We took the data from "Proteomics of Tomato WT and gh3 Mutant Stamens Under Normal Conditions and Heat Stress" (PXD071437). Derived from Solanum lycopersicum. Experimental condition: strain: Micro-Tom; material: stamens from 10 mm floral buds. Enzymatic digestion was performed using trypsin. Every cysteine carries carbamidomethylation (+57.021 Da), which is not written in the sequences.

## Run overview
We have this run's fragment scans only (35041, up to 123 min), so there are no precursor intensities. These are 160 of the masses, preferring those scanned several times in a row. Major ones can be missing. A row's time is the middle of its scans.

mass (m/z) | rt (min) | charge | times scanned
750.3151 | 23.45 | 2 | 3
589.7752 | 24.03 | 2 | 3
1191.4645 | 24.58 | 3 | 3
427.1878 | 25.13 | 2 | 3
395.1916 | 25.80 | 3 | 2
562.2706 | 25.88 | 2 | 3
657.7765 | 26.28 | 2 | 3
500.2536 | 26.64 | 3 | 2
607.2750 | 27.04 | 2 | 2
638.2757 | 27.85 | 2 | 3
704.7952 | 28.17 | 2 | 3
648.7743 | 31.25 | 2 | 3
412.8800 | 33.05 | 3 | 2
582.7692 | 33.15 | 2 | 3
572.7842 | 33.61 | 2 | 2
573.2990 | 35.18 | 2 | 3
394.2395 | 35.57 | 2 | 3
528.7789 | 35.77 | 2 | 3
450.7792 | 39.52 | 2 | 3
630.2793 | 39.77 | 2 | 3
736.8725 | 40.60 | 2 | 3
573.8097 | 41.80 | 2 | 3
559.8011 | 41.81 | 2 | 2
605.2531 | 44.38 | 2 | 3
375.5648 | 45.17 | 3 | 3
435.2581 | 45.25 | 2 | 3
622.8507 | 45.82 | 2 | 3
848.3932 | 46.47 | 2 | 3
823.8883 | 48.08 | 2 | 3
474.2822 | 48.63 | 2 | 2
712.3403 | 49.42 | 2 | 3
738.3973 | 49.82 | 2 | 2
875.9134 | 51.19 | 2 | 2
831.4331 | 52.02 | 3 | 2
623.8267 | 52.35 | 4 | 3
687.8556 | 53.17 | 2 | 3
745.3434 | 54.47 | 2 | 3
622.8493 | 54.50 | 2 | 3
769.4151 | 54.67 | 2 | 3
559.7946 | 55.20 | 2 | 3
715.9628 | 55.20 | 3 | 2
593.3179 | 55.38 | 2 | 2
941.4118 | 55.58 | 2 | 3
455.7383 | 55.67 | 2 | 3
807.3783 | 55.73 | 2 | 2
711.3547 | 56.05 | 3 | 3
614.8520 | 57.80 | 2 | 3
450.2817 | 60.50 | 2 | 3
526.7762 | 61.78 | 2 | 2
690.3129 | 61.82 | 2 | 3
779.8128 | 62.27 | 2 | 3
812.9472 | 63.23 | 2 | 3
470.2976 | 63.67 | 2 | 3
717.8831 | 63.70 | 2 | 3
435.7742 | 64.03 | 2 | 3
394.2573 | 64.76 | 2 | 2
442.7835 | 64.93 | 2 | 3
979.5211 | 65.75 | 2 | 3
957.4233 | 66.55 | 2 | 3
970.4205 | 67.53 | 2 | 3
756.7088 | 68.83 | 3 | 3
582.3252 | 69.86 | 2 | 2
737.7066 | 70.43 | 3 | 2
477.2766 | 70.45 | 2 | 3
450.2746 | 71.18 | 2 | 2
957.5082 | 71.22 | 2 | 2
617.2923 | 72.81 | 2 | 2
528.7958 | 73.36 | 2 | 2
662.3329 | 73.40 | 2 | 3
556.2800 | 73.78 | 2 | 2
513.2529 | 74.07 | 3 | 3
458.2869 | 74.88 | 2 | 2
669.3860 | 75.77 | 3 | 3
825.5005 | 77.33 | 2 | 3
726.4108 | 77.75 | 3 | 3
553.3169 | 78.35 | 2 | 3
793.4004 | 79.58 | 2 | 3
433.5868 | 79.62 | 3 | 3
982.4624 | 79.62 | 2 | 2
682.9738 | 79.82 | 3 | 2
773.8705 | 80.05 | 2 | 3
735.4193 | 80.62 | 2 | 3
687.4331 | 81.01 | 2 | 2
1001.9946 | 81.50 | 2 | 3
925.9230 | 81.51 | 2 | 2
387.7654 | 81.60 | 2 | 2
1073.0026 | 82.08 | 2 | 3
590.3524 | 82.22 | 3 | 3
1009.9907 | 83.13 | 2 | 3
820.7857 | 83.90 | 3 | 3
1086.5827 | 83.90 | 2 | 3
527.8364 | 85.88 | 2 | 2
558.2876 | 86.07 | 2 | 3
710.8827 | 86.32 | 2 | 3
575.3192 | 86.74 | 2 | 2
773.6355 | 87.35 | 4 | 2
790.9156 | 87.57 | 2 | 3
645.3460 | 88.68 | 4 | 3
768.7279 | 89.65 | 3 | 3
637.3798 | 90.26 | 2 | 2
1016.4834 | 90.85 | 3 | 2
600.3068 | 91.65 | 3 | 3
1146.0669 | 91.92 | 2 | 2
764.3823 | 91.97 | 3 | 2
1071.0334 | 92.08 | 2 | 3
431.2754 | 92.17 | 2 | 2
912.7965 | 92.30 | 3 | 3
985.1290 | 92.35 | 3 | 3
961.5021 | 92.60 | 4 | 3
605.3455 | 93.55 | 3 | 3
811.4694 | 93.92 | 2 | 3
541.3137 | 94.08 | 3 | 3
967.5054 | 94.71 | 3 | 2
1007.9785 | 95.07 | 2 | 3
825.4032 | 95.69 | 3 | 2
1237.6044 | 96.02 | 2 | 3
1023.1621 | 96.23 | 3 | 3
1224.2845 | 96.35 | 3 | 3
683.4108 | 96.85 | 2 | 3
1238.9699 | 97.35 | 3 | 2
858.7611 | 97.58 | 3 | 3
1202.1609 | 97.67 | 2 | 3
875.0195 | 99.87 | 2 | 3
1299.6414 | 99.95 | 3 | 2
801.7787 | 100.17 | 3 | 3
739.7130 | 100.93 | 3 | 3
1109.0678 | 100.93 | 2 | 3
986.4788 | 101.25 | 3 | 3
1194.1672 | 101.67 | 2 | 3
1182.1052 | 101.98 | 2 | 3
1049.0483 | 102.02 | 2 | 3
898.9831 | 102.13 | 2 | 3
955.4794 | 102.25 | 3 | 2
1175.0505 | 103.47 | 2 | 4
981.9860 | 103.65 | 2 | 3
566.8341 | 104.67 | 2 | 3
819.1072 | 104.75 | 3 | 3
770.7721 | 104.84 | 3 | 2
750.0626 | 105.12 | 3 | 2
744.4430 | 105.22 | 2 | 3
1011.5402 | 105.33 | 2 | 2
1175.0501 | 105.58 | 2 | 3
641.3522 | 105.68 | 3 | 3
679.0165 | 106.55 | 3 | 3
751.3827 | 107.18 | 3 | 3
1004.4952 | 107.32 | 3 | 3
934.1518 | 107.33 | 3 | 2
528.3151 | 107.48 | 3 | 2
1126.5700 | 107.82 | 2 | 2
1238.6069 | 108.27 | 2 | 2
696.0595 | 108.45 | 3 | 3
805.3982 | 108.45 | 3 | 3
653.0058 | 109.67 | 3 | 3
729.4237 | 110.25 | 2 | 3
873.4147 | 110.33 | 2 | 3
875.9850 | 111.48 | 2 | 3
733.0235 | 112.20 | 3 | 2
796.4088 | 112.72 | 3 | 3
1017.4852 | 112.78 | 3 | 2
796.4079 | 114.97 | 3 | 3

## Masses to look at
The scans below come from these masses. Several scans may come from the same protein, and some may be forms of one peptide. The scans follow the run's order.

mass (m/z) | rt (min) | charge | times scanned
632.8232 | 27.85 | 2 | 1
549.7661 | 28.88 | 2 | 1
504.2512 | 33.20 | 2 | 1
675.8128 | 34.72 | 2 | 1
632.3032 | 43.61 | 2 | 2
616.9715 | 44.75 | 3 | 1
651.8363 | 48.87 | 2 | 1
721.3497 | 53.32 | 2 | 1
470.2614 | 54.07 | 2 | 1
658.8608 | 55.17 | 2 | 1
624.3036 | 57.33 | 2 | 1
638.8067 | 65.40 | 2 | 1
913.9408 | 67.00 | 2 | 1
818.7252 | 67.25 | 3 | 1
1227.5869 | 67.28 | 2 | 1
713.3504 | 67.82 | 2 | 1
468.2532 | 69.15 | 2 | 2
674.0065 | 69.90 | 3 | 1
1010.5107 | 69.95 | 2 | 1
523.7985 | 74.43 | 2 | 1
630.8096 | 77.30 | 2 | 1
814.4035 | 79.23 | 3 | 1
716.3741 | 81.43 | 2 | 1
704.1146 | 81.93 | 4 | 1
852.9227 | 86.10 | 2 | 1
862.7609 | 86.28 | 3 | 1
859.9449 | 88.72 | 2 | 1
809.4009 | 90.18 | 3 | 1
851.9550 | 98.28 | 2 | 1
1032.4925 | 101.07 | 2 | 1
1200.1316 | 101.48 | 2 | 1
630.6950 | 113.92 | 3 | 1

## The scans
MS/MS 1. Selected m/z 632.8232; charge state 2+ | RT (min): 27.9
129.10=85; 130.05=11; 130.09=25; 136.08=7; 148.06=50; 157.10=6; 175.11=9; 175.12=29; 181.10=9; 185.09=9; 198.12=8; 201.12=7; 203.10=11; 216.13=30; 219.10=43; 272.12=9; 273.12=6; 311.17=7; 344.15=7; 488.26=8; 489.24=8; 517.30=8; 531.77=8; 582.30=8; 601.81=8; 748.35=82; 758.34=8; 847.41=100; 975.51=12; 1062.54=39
Candidate: TTSKVDETLDR
Estimated confidence: 60%
Alternatives: TTSKVDETVER (confidence 40%)
More than one sequence is compatible with the scan.
Source protein: 6-phosphogluconate dehydrogenase, decarboxylating (LOC101263001, A0A3Q7JBP6), if the peptide is right
Peak labels (first sequence): {"a2": 175.11, "y1": 175.12, "b2-H2O": 185.09, "int(SK-H2O)": 198.12, "b2": 203.10, "int(SK)": 216.13, "b3-H2O": 272.12, "y2-NH3": 273.12, "int(VDE)": 344.15, "b9++": 488.26, "b5": 517.30, "y9++": 531.77, "y10++": 582.30, "y6": 748.35, "y7": 847.41, "b9": 975.51, "y9": 1062.54}

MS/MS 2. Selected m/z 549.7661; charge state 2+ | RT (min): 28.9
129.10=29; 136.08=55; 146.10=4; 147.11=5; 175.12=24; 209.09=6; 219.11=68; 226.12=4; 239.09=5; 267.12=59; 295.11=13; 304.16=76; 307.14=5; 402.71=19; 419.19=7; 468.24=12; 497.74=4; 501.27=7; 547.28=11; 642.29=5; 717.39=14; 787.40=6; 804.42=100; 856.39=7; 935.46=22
Candidate: YMSGLKDER
Estimated confidence: 99%
Source protein: 6-phosphogluconate dehydrogenase, decarboxylating (LOC101263001, A0A3Q7JBP6)
Peak labels: {"immonium Y": 136.08, "y1": 175.12, "a2": 267.12, "b2": 295.11, "y2": 304.16, "y7++": 402.71, "y3": 419.19, "y8++": 468.24, "y4": 547.28, "y6": 717.39, "y7-NH3": 787.40, "y7": 804.42, "y8": 935.46}

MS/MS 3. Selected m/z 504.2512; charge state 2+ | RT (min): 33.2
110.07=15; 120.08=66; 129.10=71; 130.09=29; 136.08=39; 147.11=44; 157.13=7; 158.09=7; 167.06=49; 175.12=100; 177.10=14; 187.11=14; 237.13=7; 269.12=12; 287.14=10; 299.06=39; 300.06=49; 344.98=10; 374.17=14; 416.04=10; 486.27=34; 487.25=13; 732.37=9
Candidate: none found

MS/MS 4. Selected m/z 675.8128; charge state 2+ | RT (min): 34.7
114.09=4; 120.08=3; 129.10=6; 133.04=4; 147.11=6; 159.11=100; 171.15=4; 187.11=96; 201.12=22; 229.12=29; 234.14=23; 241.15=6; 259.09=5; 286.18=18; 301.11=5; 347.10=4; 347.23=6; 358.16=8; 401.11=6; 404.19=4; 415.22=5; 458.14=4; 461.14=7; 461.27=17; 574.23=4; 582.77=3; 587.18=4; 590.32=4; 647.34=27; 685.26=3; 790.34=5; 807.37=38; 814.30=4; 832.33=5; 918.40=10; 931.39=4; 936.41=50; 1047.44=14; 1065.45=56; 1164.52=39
Candidate: SVVEECGENISK
Estimated confidence: 99%
Source protein: Citrate synthase (LOC101249011, A0A3Q7EHA9)
Peak labels: {"y1-H2O": 129.10, "immonium C(cam)": 133.04, "y1": 147.11, "a2": 159.11, "b2": 187.11, "int(IS)": 201.12, "int(VE)": 229.12, "y2": 234.14, "int(EE)": 259.09, "b3": 286.18, "int(GEN)": 301.11, "int(ECG)": 347.10, "y3": 347.23, "int(VEE)": 358.16, "y7++": 404.19, "b4": 415.22, "int(CGEN)": 461.14, "y4": 461.27, "y10++": 582.77, "y5": 590.32, "y6": 647.34, "y7-NH3": 790.34, "y7": 807.37, "y8-H2O": 918.40, "y8": 936.41, "y9-H2O": 1047.44, "y9": 1065.45, "y10": 1164.52}

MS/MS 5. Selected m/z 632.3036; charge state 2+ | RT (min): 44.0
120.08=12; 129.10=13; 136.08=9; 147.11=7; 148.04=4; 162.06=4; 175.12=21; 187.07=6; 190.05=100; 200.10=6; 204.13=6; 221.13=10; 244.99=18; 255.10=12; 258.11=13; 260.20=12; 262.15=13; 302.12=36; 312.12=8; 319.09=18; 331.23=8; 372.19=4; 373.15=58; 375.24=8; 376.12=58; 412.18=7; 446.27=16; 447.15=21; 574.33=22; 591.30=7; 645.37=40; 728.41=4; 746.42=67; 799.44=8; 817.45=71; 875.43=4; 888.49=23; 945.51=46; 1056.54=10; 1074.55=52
Candidate: [+42.0106]-M[+15.9949]EGAATAQALSR
Estimated confidence: 99%
Source protein: 6-phosphogluconate dehydrogenase, decarboxylating (LOC101263001, A0A3Q7JBP6)
Peak labels: {"a1": 162.06, "y1": 175.12, "int(EG)": 187.07, "b1": 190.05, "int(AQ)": 200.10, "b2-CH4SO": 255.10, "int(EGA)": 258.11, "y2": 262.15, "b3-CH4SO": 312.12, "b2": 319.09, "y3": 375.24, "b3": 376.12, "y4": 446.27, "b4": 447.15, "y5": 574.33, "y6": 645.37, "y7-H2O": 728.41, "y7": 746.42, "y8-H2O": 799.44, "y8": 817.45, "y9": 888.49, "y10": 945.51, "y11-H2O": 1056.54, "y11": 1074.55}

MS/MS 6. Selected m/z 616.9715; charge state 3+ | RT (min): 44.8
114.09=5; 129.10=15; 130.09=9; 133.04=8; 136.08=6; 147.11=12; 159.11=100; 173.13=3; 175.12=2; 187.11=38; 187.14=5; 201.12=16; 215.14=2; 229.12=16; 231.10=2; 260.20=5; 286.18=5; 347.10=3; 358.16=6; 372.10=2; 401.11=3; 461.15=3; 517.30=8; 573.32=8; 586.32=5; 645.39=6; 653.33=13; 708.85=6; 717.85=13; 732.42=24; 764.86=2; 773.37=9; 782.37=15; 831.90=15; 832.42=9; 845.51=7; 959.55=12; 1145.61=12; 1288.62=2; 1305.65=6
Compared with scan 4, this peptide measures about 498.28 Da heavier. The peaks in common include that scan's b2, b3 and y1. Moved by the same mass: that scan's y2 to 732.42 (y6 here), y3 to 845.51 (y7 here), y4 to 959.55 (y8 here), y6 to 1145.61 (y10 here), y7 to 1305.65 (y11 here).
Candidate: SVVEECGENISKEQLK
Estimated confidence: 99%
Source protein: Citrate synthase (LOC101249011, A0A3Q7EHA9)
Peak labels: {"y1-H2O": 129.10, "y1-NH3": 130.09, "immonium C(cam)": 133.04, "y1": 147.11, "a2": 159.11, "int(IS-CO)": 173.13, "b2": 187.11, "int(IS)": 201.12, "int(VE)": 229.12, "y2": 260.20, "b3": 286.18, "int(ECG)": 347.10, "int(VEE)": 358.16, "int(CGEN)": 461.15, "y4": 517.30, "y10++": 573.32, "y5": 645.39, "y11++": 653.33, "y12-H2O++": 708.85, "y12++": 717.85, "y6": 732.42, "y13-H2O++": 773.37, "y13++": 782.37, "y14++": 831.90, "y7": 845.51, "y8": 959.55, "y10": 1145.61, "y11-NH3": 1288.62, "y11": 1305.65}

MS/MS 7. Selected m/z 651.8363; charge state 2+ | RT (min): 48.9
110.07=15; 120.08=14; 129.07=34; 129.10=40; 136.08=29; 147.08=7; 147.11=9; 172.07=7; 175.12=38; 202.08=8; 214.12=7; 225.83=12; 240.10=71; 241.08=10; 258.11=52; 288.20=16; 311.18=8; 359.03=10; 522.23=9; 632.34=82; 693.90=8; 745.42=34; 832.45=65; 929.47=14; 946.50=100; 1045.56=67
Candidate: EQVNSLSQELR
Estimated confidence: 99%
Source protein: Citrate synthase (LOC101249011, A0A3Q7EHA9)
Peak labels: {"y1": 175.12, "int(NS)": 202.08, "int(VN)": 214.12, "b2-H2O": 240.10, "b2-NH3": 241.08, "b2": 258.11, "y2": 288.20, "y5": 632.34, "y6": 745.42, "y7": 832.45, "y8-NH3": 929.47, "y8": 946.50, "y9": 1045.56}

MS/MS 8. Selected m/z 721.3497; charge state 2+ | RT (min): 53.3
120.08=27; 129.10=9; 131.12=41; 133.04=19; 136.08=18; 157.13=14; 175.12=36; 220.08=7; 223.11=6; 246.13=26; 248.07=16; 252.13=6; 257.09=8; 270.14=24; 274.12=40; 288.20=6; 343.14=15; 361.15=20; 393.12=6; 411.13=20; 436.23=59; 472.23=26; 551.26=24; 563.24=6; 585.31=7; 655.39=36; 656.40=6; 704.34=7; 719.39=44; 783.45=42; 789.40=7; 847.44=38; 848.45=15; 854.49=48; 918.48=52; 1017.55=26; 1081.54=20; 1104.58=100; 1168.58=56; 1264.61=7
Candidate: ICSYAQGM[+15.9949]NLIR
Estimated confidence: 50%
Alternatives: ICSYAQGM[+15.9949]NLLR (confidence 50%)
The sequence fits with Ile and with Leu.
Source protein: 6-phosphogluconate dehydrogenase, decarboxylating (LOC101263001, A0A3Q7JBP6)
Peak labels (first sequence): {"immonium C(cam)": 133.04, "immonium Y": 136.08, "y1": 175.12, "a2": 246.13, "b2": 274.12, "y2": 288.20, "b3-H2O": 343.14, "b3": 361.15, "int(CSY-H2O)": 393.12, "int(CSY)": 411.13, "y6-CH4SO": 655.39, "y6": 719.39, "y7-CH4SO": 783.45, "y7": 847.44, "y8-CH4SO": 854.49, "y8": 918.48, "y9-CH4SO": 1017.55, "y9": 1081.54, "y10-CH4SO": 1104.58, "y10": 1168.58, "y11-CH4SO": 1264.61}

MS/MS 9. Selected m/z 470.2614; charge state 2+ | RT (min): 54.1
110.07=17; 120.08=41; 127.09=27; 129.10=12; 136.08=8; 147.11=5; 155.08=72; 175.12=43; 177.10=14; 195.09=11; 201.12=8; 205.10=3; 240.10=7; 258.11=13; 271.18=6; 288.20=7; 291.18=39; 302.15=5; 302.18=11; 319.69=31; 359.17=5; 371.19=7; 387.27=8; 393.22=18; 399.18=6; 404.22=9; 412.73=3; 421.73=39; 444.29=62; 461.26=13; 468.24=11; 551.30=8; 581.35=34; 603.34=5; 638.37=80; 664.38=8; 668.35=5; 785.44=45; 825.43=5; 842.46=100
Candidate: PGFGHGVLR
Estimated confidence: 99%
Source protein: Citrate synthase (LOC101249011, A0A3Q7EHA9)
Peak labels: {"immonium H": 110.07, "immonium F": 120.08, "a2": 127.09, "b2": 155.08, "y1": 175.12, "int(GF-CO)": 177.10, "int(GH)": 195.09, "int(GF)": 205.10, "y2-NH3": 271.18, "y2": 288.20, "y5++": 291.18, "y6++": 319.69, "b4": 359.17, "y3": 387.27, "y7++": 393.22, "int(GFGH)": 399.18, "y8++": 421.73, "y4": 444.29, "precursor-H2O++": 461.26, "y5": 581.35, "y6": 638.37, "y7": 785.44, "y8-NH3": 825.43, "y8": 842.46}

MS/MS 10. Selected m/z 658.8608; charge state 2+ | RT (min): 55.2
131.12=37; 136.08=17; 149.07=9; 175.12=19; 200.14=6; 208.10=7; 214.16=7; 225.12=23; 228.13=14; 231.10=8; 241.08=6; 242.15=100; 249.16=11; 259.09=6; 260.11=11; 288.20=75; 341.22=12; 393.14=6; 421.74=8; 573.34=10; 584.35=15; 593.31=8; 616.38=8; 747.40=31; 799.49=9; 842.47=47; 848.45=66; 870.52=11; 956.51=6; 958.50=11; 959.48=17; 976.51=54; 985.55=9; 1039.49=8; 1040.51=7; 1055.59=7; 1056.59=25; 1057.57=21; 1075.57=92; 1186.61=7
Candidate: LQVQTSSGLDLR
Estimated confidence: 99%
Source protein: Citrate synthase (LOC101249011, A0A3Q7EHA9)
Peak labels: {"y1": 175.12, "int(QV-CO)": 200.14, "a2": 214.16, "b2-NH3": 225.12, "int(QV)": 228.13, "b2": 242.15, "y2": 288.20, "b3": 341.22, "y5": 573.34, "y11-H2O++": 593.31, "y7": 747.40, "y8": 848.45, "y9-H2O": 958.50, "y9-NH3": 959.48, "y9": 976.51, "y10-H2O": 1057.57, "y10": 1075.57, "y11-NH3": 1186.61}

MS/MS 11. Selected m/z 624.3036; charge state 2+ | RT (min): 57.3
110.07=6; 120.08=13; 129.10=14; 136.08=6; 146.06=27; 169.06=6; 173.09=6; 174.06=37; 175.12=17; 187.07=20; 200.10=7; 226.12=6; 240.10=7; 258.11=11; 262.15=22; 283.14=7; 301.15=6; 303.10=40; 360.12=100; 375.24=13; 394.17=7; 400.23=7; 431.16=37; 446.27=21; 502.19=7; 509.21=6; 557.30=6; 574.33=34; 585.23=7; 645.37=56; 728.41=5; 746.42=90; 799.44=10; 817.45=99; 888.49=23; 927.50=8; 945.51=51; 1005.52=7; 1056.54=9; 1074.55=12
Against scan 5, this peptide measures about 16.00 Da lighter. The peaks in common include scan 5's y4, y5, y6, y7, y8, y9, y10 and y11. Shifted by that mass: that scan's b1 to 174.06, b2 to 303.10, b3 to 360.12, b4 to 431.16.
Candidate: [+42.0106]-MEGAATAQALSR
Estimated confidence: 99%
Source protein: 6-phosphogluconate dehydrogenase, decarboxylating (LOC101263001, A0A3Q7JBP6)
Peak labels: {"a1": 146.06, "int(EG-H2O)": 169.06, "int(AT)": 173.09, "b1": 174.06, "y1": 175.12, "int(EG)": 187.07, "int(AQ)": 200.10, "int(EGA-H2O)": 240.10, "int(EGA)": 258.11, "y2": 262.15, "int(TAQ-H2O)": 283.14, "int(TAQ)": 301.15, "b2": 303.10, "b3": 360.12, "y3": 375.24, "y8-H2O++": 400.23, "b4": 431.16, "y4": 446.27, "b5": 502.19, "y5-NH3": 557.30, "y5": 574.33, "b6-H2O": 585.23, "y6": 645.37, "y7-H2O": 728.41, "y7": 746.42, "y8-H2O": 799.44, "y8": 817.45, "y9": 888.49, "y10-H2O": 927.50, "y10": 945.51, "y11-H2O": 1056.54, "y11": 1074.55}

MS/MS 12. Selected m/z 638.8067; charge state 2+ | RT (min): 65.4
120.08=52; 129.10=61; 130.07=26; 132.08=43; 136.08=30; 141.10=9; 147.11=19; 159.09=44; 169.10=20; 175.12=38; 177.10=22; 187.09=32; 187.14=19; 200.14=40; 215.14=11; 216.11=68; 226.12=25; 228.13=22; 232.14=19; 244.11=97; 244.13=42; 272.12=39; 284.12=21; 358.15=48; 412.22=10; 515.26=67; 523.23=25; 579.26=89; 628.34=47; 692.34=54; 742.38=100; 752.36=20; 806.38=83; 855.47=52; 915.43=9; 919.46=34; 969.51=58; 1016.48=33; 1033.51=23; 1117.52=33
Candidate: GWNLNLGEM[+15.9949]AR
Estimated confidence: 99%
Source protein: 6-phosphogluconate dehydrogenase, decarboxylating (LOC101263001, A0A3Q7JBP6)
Peak labels: {"immonium W": 159.09, "y1": 175.12, "a2": 216.11, "b2": 244.11, "b3": 358.15, "y5-CH4SO": 515.26, "y5": 579.26, "y6-CH4SO": 628.34, "y6": 692.34, "y7-CH4SO": 742.38, "y7": 806.38, "y8-CH4SO": 855.47, "y8": 919.46, "y9-CH4SO": 969.51, "y9-NH3": 1016.48, "y9": 1033.51}

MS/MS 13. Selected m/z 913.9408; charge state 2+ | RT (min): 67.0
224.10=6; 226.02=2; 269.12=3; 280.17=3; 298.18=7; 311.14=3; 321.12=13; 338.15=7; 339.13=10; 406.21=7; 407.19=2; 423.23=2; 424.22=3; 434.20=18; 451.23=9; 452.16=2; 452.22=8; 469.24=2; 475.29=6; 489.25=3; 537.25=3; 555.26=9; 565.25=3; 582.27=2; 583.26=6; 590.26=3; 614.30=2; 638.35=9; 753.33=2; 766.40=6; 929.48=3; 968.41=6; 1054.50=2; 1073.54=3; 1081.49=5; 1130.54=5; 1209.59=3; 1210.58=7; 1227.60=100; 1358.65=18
Candidate: NGPSLMPGGSYGAYTNIK
Estimated confidence: 99%
Source protein: 6-phosphogluconate dehydrogenase, decarboxylating (LOC101263001, A0A3Q7JBP6)
Peak labels: {"b3": 269.12, "int(PSL-H2O)": 280.17, "int(PSL)": 298.18, "b4-H2O": 338.15, "b4-NH3": 339.13, "b5-H2O": 451.23, "b5-NH3": 452.22, "b5": 469.24, "y4": 475.29, "b6-H2O": 582.27, "b6-NH3": 583.26, "y12++": 614.30, "y5": 638.35, "y7": 766.40, "y8": 929.48, "y10": 1073.54, "y11": 1130.54, "y12-H2O": 1209.59, "y12-NH3": 1210.58, "y12": 1227.60, "y13": 1358.65}

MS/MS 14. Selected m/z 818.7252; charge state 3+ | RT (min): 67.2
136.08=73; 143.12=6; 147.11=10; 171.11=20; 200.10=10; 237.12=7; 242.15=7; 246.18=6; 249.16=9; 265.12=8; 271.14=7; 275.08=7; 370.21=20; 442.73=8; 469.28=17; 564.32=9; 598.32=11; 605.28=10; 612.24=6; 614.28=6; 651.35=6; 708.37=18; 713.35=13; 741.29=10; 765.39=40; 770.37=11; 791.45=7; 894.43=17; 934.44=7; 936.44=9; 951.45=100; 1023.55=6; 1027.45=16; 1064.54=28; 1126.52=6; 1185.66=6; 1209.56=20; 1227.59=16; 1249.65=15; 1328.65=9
Candidate: VAAQVEDGPCVTYIGEGGSGNFVK
Estimated confidence: 99%
Source protein: 6-phosphogluconate dehydrogenase, decarboxylating (LOC101263001, A0A3Q7JBP6)
Peak labels: {"immonium Y": 136.08, "a2": 143.12, "y1": 147.11, "b2": 171.11, "int(AQ)": 200.10, "int(TY-CO)": 237.12, "b3": 242.15, "y2": 246.18, "int(TY)": 265.12, "int(AAQ)": 271.14, "b4": 370.21, "b5": 469.28, "y5": 564.32, "b6": 598.32, "y6": 651.35, "y7": 708.37, "b7": 713.35, "y8": 765.39, "b8": 770.37, "y9": 894.43, "y10": 951.45, "b10": 1027.45, "y11": 1064.54, "b11": 1126.52, "b12-H2O": 1209.56, "precursor++": 1227.59, "y13": 1328.65}

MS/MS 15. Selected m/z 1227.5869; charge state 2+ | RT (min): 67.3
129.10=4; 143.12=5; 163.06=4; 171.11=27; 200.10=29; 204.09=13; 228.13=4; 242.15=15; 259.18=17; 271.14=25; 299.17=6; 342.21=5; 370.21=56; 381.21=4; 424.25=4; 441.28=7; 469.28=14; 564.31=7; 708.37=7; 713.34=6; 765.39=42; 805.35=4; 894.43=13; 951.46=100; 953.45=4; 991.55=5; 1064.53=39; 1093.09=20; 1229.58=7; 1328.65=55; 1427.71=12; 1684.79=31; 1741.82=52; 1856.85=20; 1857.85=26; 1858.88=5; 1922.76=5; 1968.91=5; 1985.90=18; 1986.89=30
The same neutral mass as scan 14, in a different charge state and at about the same time. Shared peaks include that scan's b7, y5, y7, y8, y9, y10, y11 and y13.
Candidate: VAAQVEDGPCVTYIGEGGSGNFVK
Estimated confidence: 99%
Source protein: 6-phosphogluconate dehydrogenase, decarboxylating (LOC101263001, A0A3Q7JBP6)
Peak labels: {"y1-H2O": 129.10, "a2": 143.12, "b2": 171.11, "int(AQ)": 200.10, "int(QV)": 228.13, "b3": 242.15, "int(AAQ)": 271.14, "int(AQV)": 299.17, "a4": 342.21, "b4": 370.21, "a5": 441.28, "b5": 469.28, "y5": 564.31, "y7": 708.37, "b7": 713.34, "y8": 765.39, "y9": 894.43, "y10": 951.46, "y11": 1064.53, "y13": 1328.65, "y14": 1427.71, "y16": 1684.79, "y17": 1741.82, "y18": 1856.85, "y18 isotope": 1857.85, "y19": 1985.90, "y19 isotope": 1986.89}

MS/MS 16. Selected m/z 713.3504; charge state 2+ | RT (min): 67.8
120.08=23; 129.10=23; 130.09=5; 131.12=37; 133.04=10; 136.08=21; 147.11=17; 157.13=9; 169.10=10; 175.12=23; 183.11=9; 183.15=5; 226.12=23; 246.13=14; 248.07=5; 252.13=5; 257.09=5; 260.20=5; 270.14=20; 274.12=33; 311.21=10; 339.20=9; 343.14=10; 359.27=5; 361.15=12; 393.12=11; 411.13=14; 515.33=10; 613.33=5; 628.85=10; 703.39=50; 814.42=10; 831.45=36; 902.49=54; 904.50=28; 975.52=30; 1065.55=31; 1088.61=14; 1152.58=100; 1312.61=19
Candidate: ICSYAQGMNLIR
Estimated confidence: 50%
Alternatives: ICSYAQGMNLLR (confidence 50%)
The sequence fits with Ile and with Leu.
Source protein: 6-phosphogluconate dehydrogenase, decarboxylating (LOC101263001, A0A3Q7JBP6)
Peak labels (first sequence): {"immonium C(cam)": 133.04, "immonium Y": 136.08, "y1": 175.12, "a2": 246.13, "int(CS)": 248.07, "b2": 274.12, "b3-H2O": 343.14, "b3": 361.15, "int(CSY-H2O)": 393.12, "int(CSY)": 411.13, "y4": 515.33, "y6": 703.39, "y7-NH3": 814.42, "y7": 831.45, "y8": 902.49, "y9": 1065.55, "y10": 1152.58, "y11": 1312.61}
Likely interfering peptide: IGPALACGNTIVLK (2+, m/z 713.91): y1 147.11, y2 260.20, b4 339.20, y3 359.27, y8 904.50, y9 975.52, y10 1088.61

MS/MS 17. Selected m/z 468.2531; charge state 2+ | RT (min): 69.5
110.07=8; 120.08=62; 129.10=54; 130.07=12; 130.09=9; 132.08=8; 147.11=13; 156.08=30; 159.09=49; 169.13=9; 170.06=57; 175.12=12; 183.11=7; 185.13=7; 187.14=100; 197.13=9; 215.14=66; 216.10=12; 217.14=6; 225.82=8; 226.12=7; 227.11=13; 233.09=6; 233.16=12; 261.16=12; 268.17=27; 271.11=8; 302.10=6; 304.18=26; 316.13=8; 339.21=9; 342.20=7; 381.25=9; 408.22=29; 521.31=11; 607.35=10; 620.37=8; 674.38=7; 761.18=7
Candidate: WEVLFNK
Estimated confidence: 99%
Source protein: Defective in cullin neddylation protein (A0A3Q7JTW5)
Peak labels: {"immonium F": 120.08, "y1-H2O": 129.10, "y1-NH3": 130.09, "y1": 147.11, "immonium W": 159.09, "y2": 261.16, "b2": 316.13, "int(EVL)": 342.20, "y3": 408.22, "y4": 521.31, "y5": 620.37}

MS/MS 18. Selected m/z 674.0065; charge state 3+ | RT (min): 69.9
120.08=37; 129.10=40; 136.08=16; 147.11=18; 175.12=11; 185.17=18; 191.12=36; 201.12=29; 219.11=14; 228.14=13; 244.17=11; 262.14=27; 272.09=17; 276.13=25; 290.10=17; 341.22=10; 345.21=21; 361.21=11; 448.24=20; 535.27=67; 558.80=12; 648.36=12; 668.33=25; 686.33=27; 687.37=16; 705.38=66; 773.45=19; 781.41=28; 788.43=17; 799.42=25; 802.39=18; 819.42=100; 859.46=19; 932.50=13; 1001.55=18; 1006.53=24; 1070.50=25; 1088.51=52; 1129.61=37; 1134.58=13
Candidate: EGLKEEISSDINGISSVDK
Estimated confidence: 99%
Source protein: 6-phosphogluconate dehydrogenase, decarboxylating (LOC101263001, A0A3Q7JBP6)
Peak labels: {"y1-H2O": 129.10, "y1": 147.11, "int(IS)": 201.12, "int(IN)": 228.14, "y2": 262.14, "int(SSD-H2O)": 272.09, "int(SSD)": 290.10, "y3": 361.21, "y4": 448.24, "y5": 535.27, "y6": 648.36, "precursor-NH3+++": 668.33, "b6": 686.33, "y7-H2O": 687.37, "y7": 705.38, "b7-H2O": 781.41, "b7": 799.42, "y8-NH3": 802.39, "y8": 819.42, "y9": 932.50, "b10-H2O": 1070.50, "b10": 1088.51}

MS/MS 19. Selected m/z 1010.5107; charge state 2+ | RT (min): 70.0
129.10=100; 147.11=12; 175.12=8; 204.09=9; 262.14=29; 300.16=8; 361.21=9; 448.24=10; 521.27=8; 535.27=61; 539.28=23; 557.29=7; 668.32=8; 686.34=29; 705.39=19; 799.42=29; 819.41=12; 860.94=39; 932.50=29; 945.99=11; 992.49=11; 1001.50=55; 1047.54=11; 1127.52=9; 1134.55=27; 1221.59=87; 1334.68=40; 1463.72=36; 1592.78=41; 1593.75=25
Same neutral mass as scan 18, in a different charge state and at about the same time. Shared peaks include that scan's y1, y2, y3, y4, y5, y7, y8 and y9.
Candidate: EGLKEEISSDINGISSVDK
Estimated confidence: 99%
Source protein: 6-phosphogluconate dehydrogenase, decarboxylating (LOC101263001, A0A3Q7JBP6)
Peak labels: {"y1-H2O": 129.10, "y1": 147.11, "y2": 262.14, "b3": 300.16, "y3": 361.21, "y4": 448.24, "y5": 535.27, "b5-H2O": 539.28, "b5": 557.29, "b6-H2O": 668.32, "b6": 686.34, "y7": 705.39, "b7": 799.42, "y8": 819.41, "y16++": 860.94, "y9": 932.50, "y18++": 945.99, "precursor-H2O++": 1001.50, "y10": 1047.54, "y12": 1221.59, "y13": 1334.68, "y14": 1463.72, "y15": 1592.78}

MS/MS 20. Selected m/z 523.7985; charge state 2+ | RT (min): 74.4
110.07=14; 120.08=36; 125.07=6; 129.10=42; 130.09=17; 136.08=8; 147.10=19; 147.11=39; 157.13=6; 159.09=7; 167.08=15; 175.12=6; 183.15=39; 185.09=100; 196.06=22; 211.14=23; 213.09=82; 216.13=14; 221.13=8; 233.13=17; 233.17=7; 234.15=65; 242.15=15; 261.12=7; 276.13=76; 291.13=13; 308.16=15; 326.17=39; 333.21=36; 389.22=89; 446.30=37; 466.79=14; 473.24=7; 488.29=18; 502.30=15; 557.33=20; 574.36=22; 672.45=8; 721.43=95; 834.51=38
Candidate: DPLFQLVSK
Estimated confidence: 99%
Source protein: Citrate synthase (LOC101249011, A0A3Q7EHA9)
Peak labels: {"immonium F": 120.08, "y1-H2O": 129.10, "y1-NH3": 130.09, "y1": 147.11, "int(PL-CO)": 183.15, "a2": 185.09, "int(PL)": 211.14, "b2": 213.09, "y2-H2O": 216.13, "y2": 234.15, "int(QL)": 242.15, "int(FQ)": 276.13, "b3-H2O": 308.16, "b3": 326.17, "y3": 333.21, "int(LFQ)": 389.22, "y4": 446.30, "b4": 473.24, "int(FQLV)": 488.29, "int(LFQL)": 502.30, "y5-NH3": 557.33, "y5": 574.36, "y6": 721.43, "y7": 834.51}

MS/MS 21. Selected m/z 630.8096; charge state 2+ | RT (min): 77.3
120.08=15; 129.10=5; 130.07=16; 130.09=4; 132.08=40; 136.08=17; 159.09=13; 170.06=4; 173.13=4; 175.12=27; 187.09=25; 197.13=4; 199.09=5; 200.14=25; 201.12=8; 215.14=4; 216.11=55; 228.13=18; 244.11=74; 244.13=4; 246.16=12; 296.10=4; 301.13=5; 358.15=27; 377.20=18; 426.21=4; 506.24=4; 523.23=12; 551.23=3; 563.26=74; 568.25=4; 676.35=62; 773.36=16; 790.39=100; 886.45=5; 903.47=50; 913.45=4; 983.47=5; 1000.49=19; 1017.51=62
Compared with scan 12, this peptide measures about 15.99 Da lighter. Shared peaks include scan 12's b2, b3 and y1. Shifted by that mass: scan 12's y5 to 563.26, y6 to 676.35, y7 to 790.39, y8 to 903.47, y9 to 1017.51.
Candidate: GWNLNLGEMAR
Estimated confidence: 99%
Source protein: 6-phosphogluconate dehydrogenase, decarboxylating (LOC101263001, A0A3Q7JBP6)
Peak labels: {"immonium W": 159.09, "y1": 175.12, "int(NL-CO)": 200.14, "a2": 216.11, "int(NL)": 228.13, "b2": 244.11, "y2": 246.16, "int(WN)": 301.13, "b3": 358.15, "y3": 377.20, "y4": 506.24, "y5": 563.26, "b5-NH3": 568.25, "y6": 676.35, "y7-NH3": 773.36, "y7": 790.39, "y8-NH3": 886.45, "y8": 903.47, "y9-NH3": 1000.49, "y9": 1017.51}

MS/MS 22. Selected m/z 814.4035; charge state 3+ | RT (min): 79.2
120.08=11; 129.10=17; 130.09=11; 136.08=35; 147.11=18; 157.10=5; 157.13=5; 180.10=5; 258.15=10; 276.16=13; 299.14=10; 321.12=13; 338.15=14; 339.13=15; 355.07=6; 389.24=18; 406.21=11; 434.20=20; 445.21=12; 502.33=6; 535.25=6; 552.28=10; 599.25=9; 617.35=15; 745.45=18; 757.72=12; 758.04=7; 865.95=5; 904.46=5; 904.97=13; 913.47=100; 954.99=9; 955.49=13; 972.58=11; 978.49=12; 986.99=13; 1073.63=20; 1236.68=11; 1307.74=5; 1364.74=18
Candidate: NGPSLM[+15.9949]PGGSYGAYTNIKDILEK
Estimated confidence: 99%
Source protein: 6-phosphogluconate dehydrogenase, decarboxylating (LOC101263001, A0A3Q7JBP6)
Peak labels: {"y1-H2O": 129.10, "y1-NH3": 130.09, "immonium Y": 136.08, "y1": 147.11, "y2-H2O": 258.15, "y2": 276.16, "int(PGGS)": 299.14, "b4-H2O": 338.15, "b4-NH3": 339.13, "y3": 389.24, "int(PSLM[+15.9949])": 445.21, "y4": 502.33, "b6-CH4SO": 552.28, "b6-NH3": 599.25, "y5": 617.35, "y6": 745.45, "y17-H2O++": 904.46, "y17-NH3++": 904.97, "y17++": 913.47, "y18-CH4SO++": 954.99, "y18-CH4SO++ isotope": 955.49, "y8": 972.58, "y18-NH3++": 978.49, "y18++": 986.99, "y9": 1073.63, "y10": 1236.68, "y11": 1307.74, "y12": 1364.74}

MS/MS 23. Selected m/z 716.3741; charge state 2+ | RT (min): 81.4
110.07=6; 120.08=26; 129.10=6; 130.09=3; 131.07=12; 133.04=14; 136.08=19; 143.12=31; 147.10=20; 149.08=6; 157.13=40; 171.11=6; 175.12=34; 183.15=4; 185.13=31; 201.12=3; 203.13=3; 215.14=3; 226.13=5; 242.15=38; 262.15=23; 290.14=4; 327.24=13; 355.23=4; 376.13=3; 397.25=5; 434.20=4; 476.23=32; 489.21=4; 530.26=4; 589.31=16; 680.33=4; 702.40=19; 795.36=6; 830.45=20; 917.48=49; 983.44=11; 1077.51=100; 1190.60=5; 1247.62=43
Candidate: ALGICSQLIWDR
Estimated confidence: 99%
Source protein: Citrate synthase (LOC101249011, A0A3Q7EHA9)
Peak labels: {"immonium C(cam)": 133.04, "a2": 157.13, "y1": 175.12, "b2": 185.13, "b3": 242.15, "y2": 290.14, "a4": 327.24, "b4": 355.23, "y3": 476.23, "int(ICSQ)": 489.21, "y8-H2O++": 530.26, "y4": 589.31, "y5": 702.40, "y6": 830.45, "y7": 917.48, "y8": 1077.51, "y9": 1190.60, "y10": 1247.62}
Likely interfering peptide: GILGYTEDDVVSTDFVGDSR (3+, m/z 715.67): b2 171.11, y2 262.15, y4 434.20, y6 680.33, y7 795.36, y9 983.44

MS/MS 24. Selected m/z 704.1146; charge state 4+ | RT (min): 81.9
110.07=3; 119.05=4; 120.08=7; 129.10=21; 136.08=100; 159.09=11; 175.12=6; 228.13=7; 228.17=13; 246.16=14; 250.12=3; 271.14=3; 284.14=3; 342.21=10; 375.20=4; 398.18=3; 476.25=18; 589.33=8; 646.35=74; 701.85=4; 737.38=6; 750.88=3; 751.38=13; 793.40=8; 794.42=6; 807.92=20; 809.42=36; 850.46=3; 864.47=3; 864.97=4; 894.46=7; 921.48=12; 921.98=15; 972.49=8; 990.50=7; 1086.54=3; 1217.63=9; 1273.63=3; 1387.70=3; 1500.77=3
Candidate: VKNPWPNVDAHSGVLLNYYGLTEAR
Estimated confidence: 99%
Source protein: Citrate synthase (LOC101249011, A0A3Q7EHA9)
Peak labels: {"immonium H": 110.07, "immonium Y": 136.08, "immonium W": 159.09, "y1": 175.12, "int(LN)": 228.13, "b2": 228.17, "y2": 246.16, "int(PW)": 284.14, "b3": 342.21, "y3": 375.20, "int(NPW)": 398.18, "y4": 476.25, "y5": 589.33, "y6": 646.35, "b13++": 701.85, "b14++": 751.38, "b15++": 807.92, "y7": 809.42, "b16++": 864.47, "b16++ isotope": 864.97, "b17++": 921.48, "b17++ isotope": 921.98, "y8": 972.49, "y9": 1086.54}

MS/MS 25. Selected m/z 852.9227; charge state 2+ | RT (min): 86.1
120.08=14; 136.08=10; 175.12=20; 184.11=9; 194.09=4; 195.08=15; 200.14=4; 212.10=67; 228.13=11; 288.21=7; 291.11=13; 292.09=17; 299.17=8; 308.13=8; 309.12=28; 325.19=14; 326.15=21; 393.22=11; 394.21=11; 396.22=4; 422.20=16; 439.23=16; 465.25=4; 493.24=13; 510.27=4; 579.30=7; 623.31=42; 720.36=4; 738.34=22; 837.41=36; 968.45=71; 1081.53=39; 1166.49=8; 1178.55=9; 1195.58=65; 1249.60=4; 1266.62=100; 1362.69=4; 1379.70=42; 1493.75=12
Candidate: NPNLANLMVDTEFAR
Estimated confidence: 99%
Source protein: 6-phosphogluconate dehydrogenase, decarboxylating (LOC101263001, A0A3Q7JBP6)
Peak labels: {"immonium F": 120.08, "y1": 175.12, "a2": 184.11, "b2-H2O": 194.09, "b2-NH3": 195.08, "int(NL-CO)": 200.14, "b2": 212.10, "int(NL)": 228.13, "int(NLA)": 299.17, "b3-H2O": 308.13, "b3-NH3": 309.12, "int(PNL)": 325.19, "b3": 326.15, "y3": 393.22, "int(PNLA)": 396.22, "b4-NH3": 422.20, "b4": 439.23, "b5-NH3": 493.24, "b5": 510.27, "y5": 623.31, "y6": 738.34, "y7": 837.41, "y8": 968.45, "y9": 1081.53, "y10-NH3": 1178.55, "y10": 1195.58, "y11": 1266.62, "y12": 1379.70, "y13": 1493.75}

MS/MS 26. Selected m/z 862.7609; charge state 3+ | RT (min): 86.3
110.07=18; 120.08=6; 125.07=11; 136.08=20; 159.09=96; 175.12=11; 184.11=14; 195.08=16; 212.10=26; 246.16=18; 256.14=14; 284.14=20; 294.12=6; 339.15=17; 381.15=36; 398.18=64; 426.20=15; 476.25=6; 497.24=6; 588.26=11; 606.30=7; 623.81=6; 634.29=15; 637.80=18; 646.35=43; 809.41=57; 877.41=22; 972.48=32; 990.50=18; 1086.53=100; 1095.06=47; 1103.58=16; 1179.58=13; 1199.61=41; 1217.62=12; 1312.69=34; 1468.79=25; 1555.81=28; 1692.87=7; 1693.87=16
Relative to scan 24, the neutral mass is about 227.17 Da lighter. Recurring here: that scan's y1, y2, y4, y6, y7, y8 and y9. Shifted by that mass, divided by the ion's charge: scan 24's b13++ to 588.26 (b11++ here), b14++ to 637.80 (b12++ here).
Candidate: NPWPNVDAHSGVLLNYYGLTEAR
Estimated confidence: 99%
Source protein: Citrate synthase (LOC101249011, A0A3Q7EHA9)
Peak labels: {"immonium H": 110.07, "immonium Y": 136.08, "immonium W": 159.09, "y1": 175.12, "a2": 184.11, "b2-NH3": 195.08, "b2": 212.10, "y2": 246.16, "int(PW-CO)": 256.14, "int(PW)": 284.14, "b3-NH3": 381.15, "b3": 398.18, "int(PNVD)": 426.20, "y4": 476.25, "int(YYGL)": 497.24, "b11++": 588.26, "int(PNVDAH)": 634.29, "b12++": 637.80, "y6": 646.35, "y7": 809.41, "y8": 972.48, "y9": 1086.53, "y20++": 1095.06, "y21-NH3++": 1179.58, "y10": 1199.61, "y11": 1312.69, "y13": 1468.79, "y14": 1555.81, "y15": 1692.87}

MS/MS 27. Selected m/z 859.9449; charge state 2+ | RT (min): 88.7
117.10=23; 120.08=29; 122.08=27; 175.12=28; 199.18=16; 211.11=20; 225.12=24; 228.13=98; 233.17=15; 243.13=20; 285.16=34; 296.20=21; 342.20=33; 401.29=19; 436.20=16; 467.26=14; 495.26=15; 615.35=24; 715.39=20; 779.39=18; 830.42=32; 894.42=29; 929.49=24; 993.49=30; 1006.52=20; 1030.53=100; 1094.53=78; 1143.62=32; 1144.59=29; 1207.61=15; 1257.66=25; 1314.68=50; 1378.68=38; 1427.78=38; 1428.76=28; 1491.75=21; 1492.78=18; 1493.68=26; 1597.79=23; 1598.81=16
Candidate: VQLGNITVDMVLGGM[+15.9949]R
Estimated confidence: 85%
Alternatives: none of these (confidence 15%)
Source protein: Citrate synthase (LOC101249011, A0A3Q7EHA9)
Peak labels: {"y1": 175.12, "b2-NH3": 211.11, "b2": 228.13, "int(LGN)": 285.16, "y4": 436.20, "b5-NH3": 495.26, "y7-CH4SO": 715.39, "y7": 779.39, "y8-CH4SO": 830.42, "y8": 894.42, "y9": 993.49, "y10-CH4SO": 1030.53, "y10": 1094.53, "y11-CH4SO": 1143.62, "y11": 1207.61, "y12-CH4SO": 1257.66, "y13-CH4SO": 1314.68, "y13": 1378.68, "y14": 1491.75}

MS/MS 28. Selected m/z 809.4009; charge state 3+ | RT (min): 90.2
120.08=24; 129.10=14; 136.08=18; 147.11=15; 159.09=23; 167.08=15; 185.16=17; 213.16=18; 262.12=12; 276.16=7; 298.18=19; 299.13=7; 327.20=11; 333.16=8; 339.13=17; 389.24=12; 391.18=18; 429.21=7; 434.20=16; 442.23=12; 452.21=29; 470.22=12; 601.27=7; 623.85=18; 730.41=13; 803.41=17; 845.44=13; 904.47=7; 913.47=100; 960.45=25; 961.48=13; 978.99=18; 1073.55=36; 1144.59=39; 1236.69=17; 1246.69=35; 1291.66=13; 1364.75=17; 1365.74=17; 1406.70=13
Compared with scan 22, this peptide measures about 15.01 Da lighter. Shared peaks include that scan's y1, y2, y3, y10, y12 and y17++.
Candidate: N[+0.9840]GPSLMPGGSYGAYTNIKDILEK
Estimated confidence: 85%
Alternatives: none of these (confidence 15%)
Source protein: 6-phosphogluconate dehydrogenase, decarboxylating (LOC101263001, A0A3Q7JBP6)
Peak labels: {"y1-H2O": 129.10, "immonium Y": 136.08, "y1": 147.11, "y2": 276.16, "int(PSL)": 298.18, "int(PGGS)": 299.13, "b4-H2O": 339.13, "y3": 389.24, "int(PSLM)": 429.21, "a5": 442.23, "b5-H2O": 452.21, "b5": 470.22, "b6": 601.27, "precursor-H2O+++": 803.41, "y17-H2O++": 904.47, "y17++": 913.47, "y18++": 978.99, "y10": 1236.69, "y12": 1364.75, "y12 isotope": 1365.74}

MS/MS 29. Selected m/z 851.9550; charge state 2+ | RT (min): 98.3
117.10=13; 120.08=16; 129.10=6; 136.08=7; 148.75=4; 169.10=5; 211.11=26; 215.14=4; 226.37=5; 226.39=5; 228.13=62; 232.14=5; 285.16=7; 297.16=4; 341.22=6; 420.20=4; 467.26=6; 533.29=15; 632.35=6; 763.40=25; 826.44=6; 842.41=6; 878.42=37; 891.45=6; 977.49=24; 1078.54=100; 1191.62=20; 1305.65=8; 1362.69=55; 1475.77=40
Against scan 27, the neutral mass is about 15.98 Da lighter. Shared peaks include that scan's b2. Shifted by that mass: that scan's y7 to 763.40, y8 to 878.42, y9 to 977.49, y10 to 1078.54, y11 to 1191.62.
Candidate: VQLGNITVDMVLGGMR
Estimated confidence: 99%
Source protein: Citrate synthase (LOC101249011, A0A3Q7EHA9)
Peak labels: {"b2-NH3": 211.11, "int(IT)": 215.14, "b2": 228.13, "int(LGN)": 285.16, "b3": 341.22, "y4": 420.20, "y5": 533.29, "y6": 632.35, "y7": 763.40, "y8": 878.42, "y9": 977.49, "y10": 1078.54, "y11": 1191.62, "y12": 1305.65, "y13": 1362.69, "y14": 1475.77}

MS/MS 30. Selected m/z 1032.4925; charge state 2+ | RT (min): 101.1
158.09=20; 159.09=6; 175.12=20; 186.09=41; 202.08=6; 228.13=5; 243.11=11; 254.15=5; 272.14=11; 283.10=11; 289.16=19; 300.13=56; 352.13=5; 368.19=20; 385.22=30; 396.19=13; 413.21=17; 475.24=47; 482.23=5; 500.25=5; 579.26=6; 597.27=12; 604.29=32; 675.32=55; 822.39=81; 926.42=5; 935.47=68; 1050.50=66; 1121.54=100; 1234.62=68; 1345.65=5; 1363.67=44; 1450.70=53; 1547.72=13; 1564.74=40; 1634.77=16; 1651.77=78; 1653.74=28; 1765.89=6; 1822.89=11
Candidate: NAGGLSNSELADIFAEWNR
Estimated confidence: 99%
Source protein: 6-phosphogluconate dehydrogenase, decarboxylating (LOC101263001, A0A3Q7JBP6)
Peak labels: {"a2": 158.09, "immonium W": 159.09, "y1": 175.12, "b2": 186.09, "int(SN)": 202.08, "int(GGL)": 228.13, "b3": 243.11, "y2-NH3": 272.14, "b4-NH3": 283.10, "y2": 289.16, "b4": 300.13, "a5": 385.22, "b5-NH3": 396.19, "b5": 413.21, "y3": 475.24, "b6-H2O": 482.23, "b6": 500.25, "b7-NH3": 597.27, "y4": 604.29, "y5": 675.32, "y6": 822.39, "b10-NH3": 926.42, "y7": 935.47, "y8": 1050.50, "y9": 1121.54, "y10": 1234.62, "y11-H2O": 1345.65, "y11": 1363.67, "y12": 1450.70, "y13-NH3": 1547.72, "y13": 1564.74, "y14": 1651.77}

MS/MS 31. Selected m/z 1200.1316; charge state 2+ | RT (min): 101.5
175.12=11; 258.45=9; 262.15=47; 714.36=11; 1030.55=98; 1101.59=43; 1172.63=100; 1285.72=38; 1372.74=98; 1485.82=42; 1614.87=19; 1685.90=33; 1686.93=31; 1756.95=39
Candidate: WTVQQAAELSIAAPTIAASLDSR
Estimated confidence: 99%
Source protein: 6-phosphogluconate dehydrogenase, decarboxylating (LOC101263001, A0A3Q7JBP6)
Peak labels: {"y1": 175.12, "y2": 262.15, "b6": 714.36, "y10": 1030.55, "y11": 1101.59, "y12": 1172.63, "y13": 1285.72, "y14": 1372.74, "y15": 1485.82, "y16": 1614.87, "y17": 1685.90, "y18": 1756.95}

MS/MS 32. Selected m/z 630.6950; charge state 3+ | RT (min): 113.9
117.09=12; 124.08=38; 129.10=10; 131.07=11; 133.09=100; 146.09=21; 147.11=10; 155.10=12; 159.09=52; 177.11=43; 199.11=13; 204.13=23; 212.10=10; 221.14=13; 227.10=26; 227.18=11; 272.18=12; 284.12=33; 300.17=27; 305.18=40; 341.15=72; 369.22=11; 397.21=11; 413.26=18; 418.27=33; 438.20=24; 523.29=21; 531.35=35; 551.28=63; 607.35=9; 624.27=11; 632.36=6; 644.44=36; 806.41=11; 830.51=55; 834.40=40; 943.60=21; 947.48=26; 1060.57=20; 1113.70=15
Candidate: PGGEPLPEGLLWLLLTGK
Estimated confidence: 99%
Source protein: Citrate synthase (LOC101249011, A0A3Q7EHA9)
Peak labels: {"y1-H2O": 129.10, "y1": 147.11, "immonium W": 159.09, "int(EP-CO)": 199.11, "y2": 204.13, "b3": 212.10, "int(EP)": 227.10, "int(LL)": 227.18, "int(LW-CO)": 272.18, "int(GEP)": 284.12, "int(LW)": 300.17, "y3": 305.18, "b4": 341.15, "int(GEPL)": 397.21, "int(LLW)": 413.26, "y4": 418.27, "b5": 438.20, "a6": 523.29, "y5": 531.35, "b6": 551.28, "int(PLPEGL)": 607.35, "y6": 644.44, "a9": 806.41, "y7": 830.51, "b9": 834.40, "y8": 943.60, "b10": 947.48, "b11": 1060.57, "y10": 1113.70}

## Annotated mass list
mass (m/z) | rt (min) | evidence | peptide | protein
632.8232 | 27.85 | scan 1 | TTSKVDETLDR (uncertain) | 6-phosphogluconate dehydrogenase, decarboxylating (A0A3Q7JBP6), if the peptide is right
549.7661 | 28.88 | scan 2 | YMSGLKDER | 6-phosphogluconate dehydrogenase, decarboxylating (A0A3Q7JBP6)
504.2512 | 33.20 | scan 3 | not assigned | -
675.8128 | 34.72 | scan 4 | SVVEECGENISK | Citrate synthase (A0A3Q7EHA9)
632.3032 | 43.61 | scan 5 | [+42.0106]-M[+15.9949]EGAATAQALSR | 6-phosphogluconate dehydrogenase, decarboxylating (A0A3Q7JBP6)
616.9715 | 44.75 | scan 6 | SVVEECGENISKEQLK | Citrate synthase (A0A3Q7EHA9)
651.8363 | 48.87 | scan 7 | EQVNSLSQELR | Citrate synthase (A0A3Q7EHA9)
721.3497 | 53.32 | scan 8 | ICSYAQGM[+15.9949]NLIR (I or L uncertain) | 6-phosphogluconate dehydrogenase, decarboxylating (A0A3Q7JBP6)
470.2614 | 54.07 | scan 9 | PGFGHGVLR | Citrate synthase (A0A3Q7EHA9)
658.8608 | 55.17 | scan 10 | LQVQTSSGLDLR | Citrate synthase (A0A3Q7EHA9)
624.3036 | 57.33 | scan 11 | [+42.0106]-MEGAATAQALSR | 6-phosphogluconate dehydrogenase, decarboxylating (A0A3Q7JBP6)
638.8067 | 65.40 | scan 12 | GWNLNLGEM[+15.9949]AR | 6-phosphogluconate dehydrogenase, decarboxylating (A0A3Q7JBP6)
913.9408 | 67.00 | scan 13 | NGPSLMPGGSYGAYTNIK | 6-phosphogluconate dehydrogenase, decarboxylating (A0A3Q7JBP6)
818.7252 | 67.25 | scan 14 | VAAQVEDGPCVTYIGEGGSGNFVK | 6-phosphogluconate dehydrogenase, decarboxylating (A0A3Q7JBP6)
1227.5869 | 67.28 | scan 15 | VAAQVEDGPCVTYIGEGGSGNFVK | 6-phosphogluconate dehydrogenase, decarboxylating (A0A3Q7JBP6)
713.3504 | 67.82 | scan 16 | ICSYAQGMNLIR (I or L uncertain) | 6-phosphogluconate dehydrogenase, decarboxylating (A0A3Q7JBP6)
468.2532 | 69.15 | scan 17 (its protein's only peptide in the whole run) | WEVLFNK | Defective in cullin neddylation protein (A0A3Q7JTW5) (rests on one peptide)
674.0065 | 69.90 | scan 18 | EGLKEEISSDINGISSVDK | 6-phosphogluconate dehydrogenase, decarboxylating (A0A3Q7JBP6)
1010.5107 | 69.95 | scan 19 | EGLKEEISSDINGISSVDK | 6-phosphogluconate dehydrogenase, decarboxylating (A0A3Q7JBP6)
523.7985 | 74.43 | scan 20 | DPLFQLVSK | Citrate synthase (A0A3Q7EHA9)
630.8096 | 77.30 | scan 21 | GWNLNLGEMAR | 6-phosphogluconate dehydrogenase, decarboxylating (A0A3Q7JBP6)
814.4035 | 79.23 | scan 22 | NGPSLM[+15.9949]PGGSYGAYTNIKDILEK | 6-phosphogluconate dehydrogenase, decarboxylating (A0A3Q7JBP6)
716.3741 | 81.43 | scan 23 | ALGICSQLIWDR | Citrate synthase (A0A3Q7EHA9)
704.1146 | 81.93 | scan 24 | VKNPWPNVDAHSGVLLNYYGLTEAR | Citrate synthase (A0A3Q7EHA9)
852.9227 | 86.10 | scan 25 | NPNLANLMVDTEFAR | 6-phosphogluconate dehydrogenase, decarboxylating (A0A3Q7JBP6)
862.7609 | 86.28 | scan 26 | NPWPNVDAHSGVLLNYYGLTEAR | Citrate synthase (A0A3Q7EHA9)
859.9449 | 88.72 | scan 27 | VQLGNITVDMVLGGM[+15.9949]R | Citrate synthase (A0A3Q7EHA9)
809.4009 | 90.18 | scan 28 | N[+0.9840]GPSLMPGGSYGAYTNIKDILEK | 6-phosphogluconate dehydrogenase, decarboxylating (A0A3Q7JBP6)
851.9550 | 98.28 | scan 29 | VQLGNITVDMVLGGMR | Citrate synthase (A0A3Q7EHA9)
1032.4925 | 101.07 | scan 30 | NAGGLSNSELADIFAEWNR | 6-phosphogluconate dehydrogenase, decarboxylating (A0A3Q7JBP6)
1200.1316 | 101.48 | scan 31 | WTVQQAAELSIAAPTIAASLDSR | 6-phosphogluconate dehydrogenase, decarboxylating (A0A3Q7JBP6)
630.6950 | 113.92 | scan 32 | PGGEPLPEGLLWLLLTGK | Citrate synthase (A0A3Q7EHA9)

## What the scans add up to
- Scans 2, 5, 8, 11, 12, 13, 14, 15, 16, 18, 19, 21, 22, 25, 28, 30 and 31: 11 peptides of 6-phosphogluconate dehydrogenase, decarboxylating (LOC101263001, A0A3Q7JBP6). These scans cover residues 1-12, 146-192, 215-233, 276-307, 317-335, 351-362, 369-379 and 402-416 of its 496 residues. Scan 1 may belong here too.
- Scans 4, 6, 7, 9, 10, 20, 23, 24, 26, 27, 29 and 32: 11 peptides of Citrate synthase (LOC101249011, A0A3Q7EHA9). These scans cover residues 30-41, 65-80, 117-134, 139-149, 320-335, 349-357, 377-385, 400-424 and 435-446 of its 470 residues.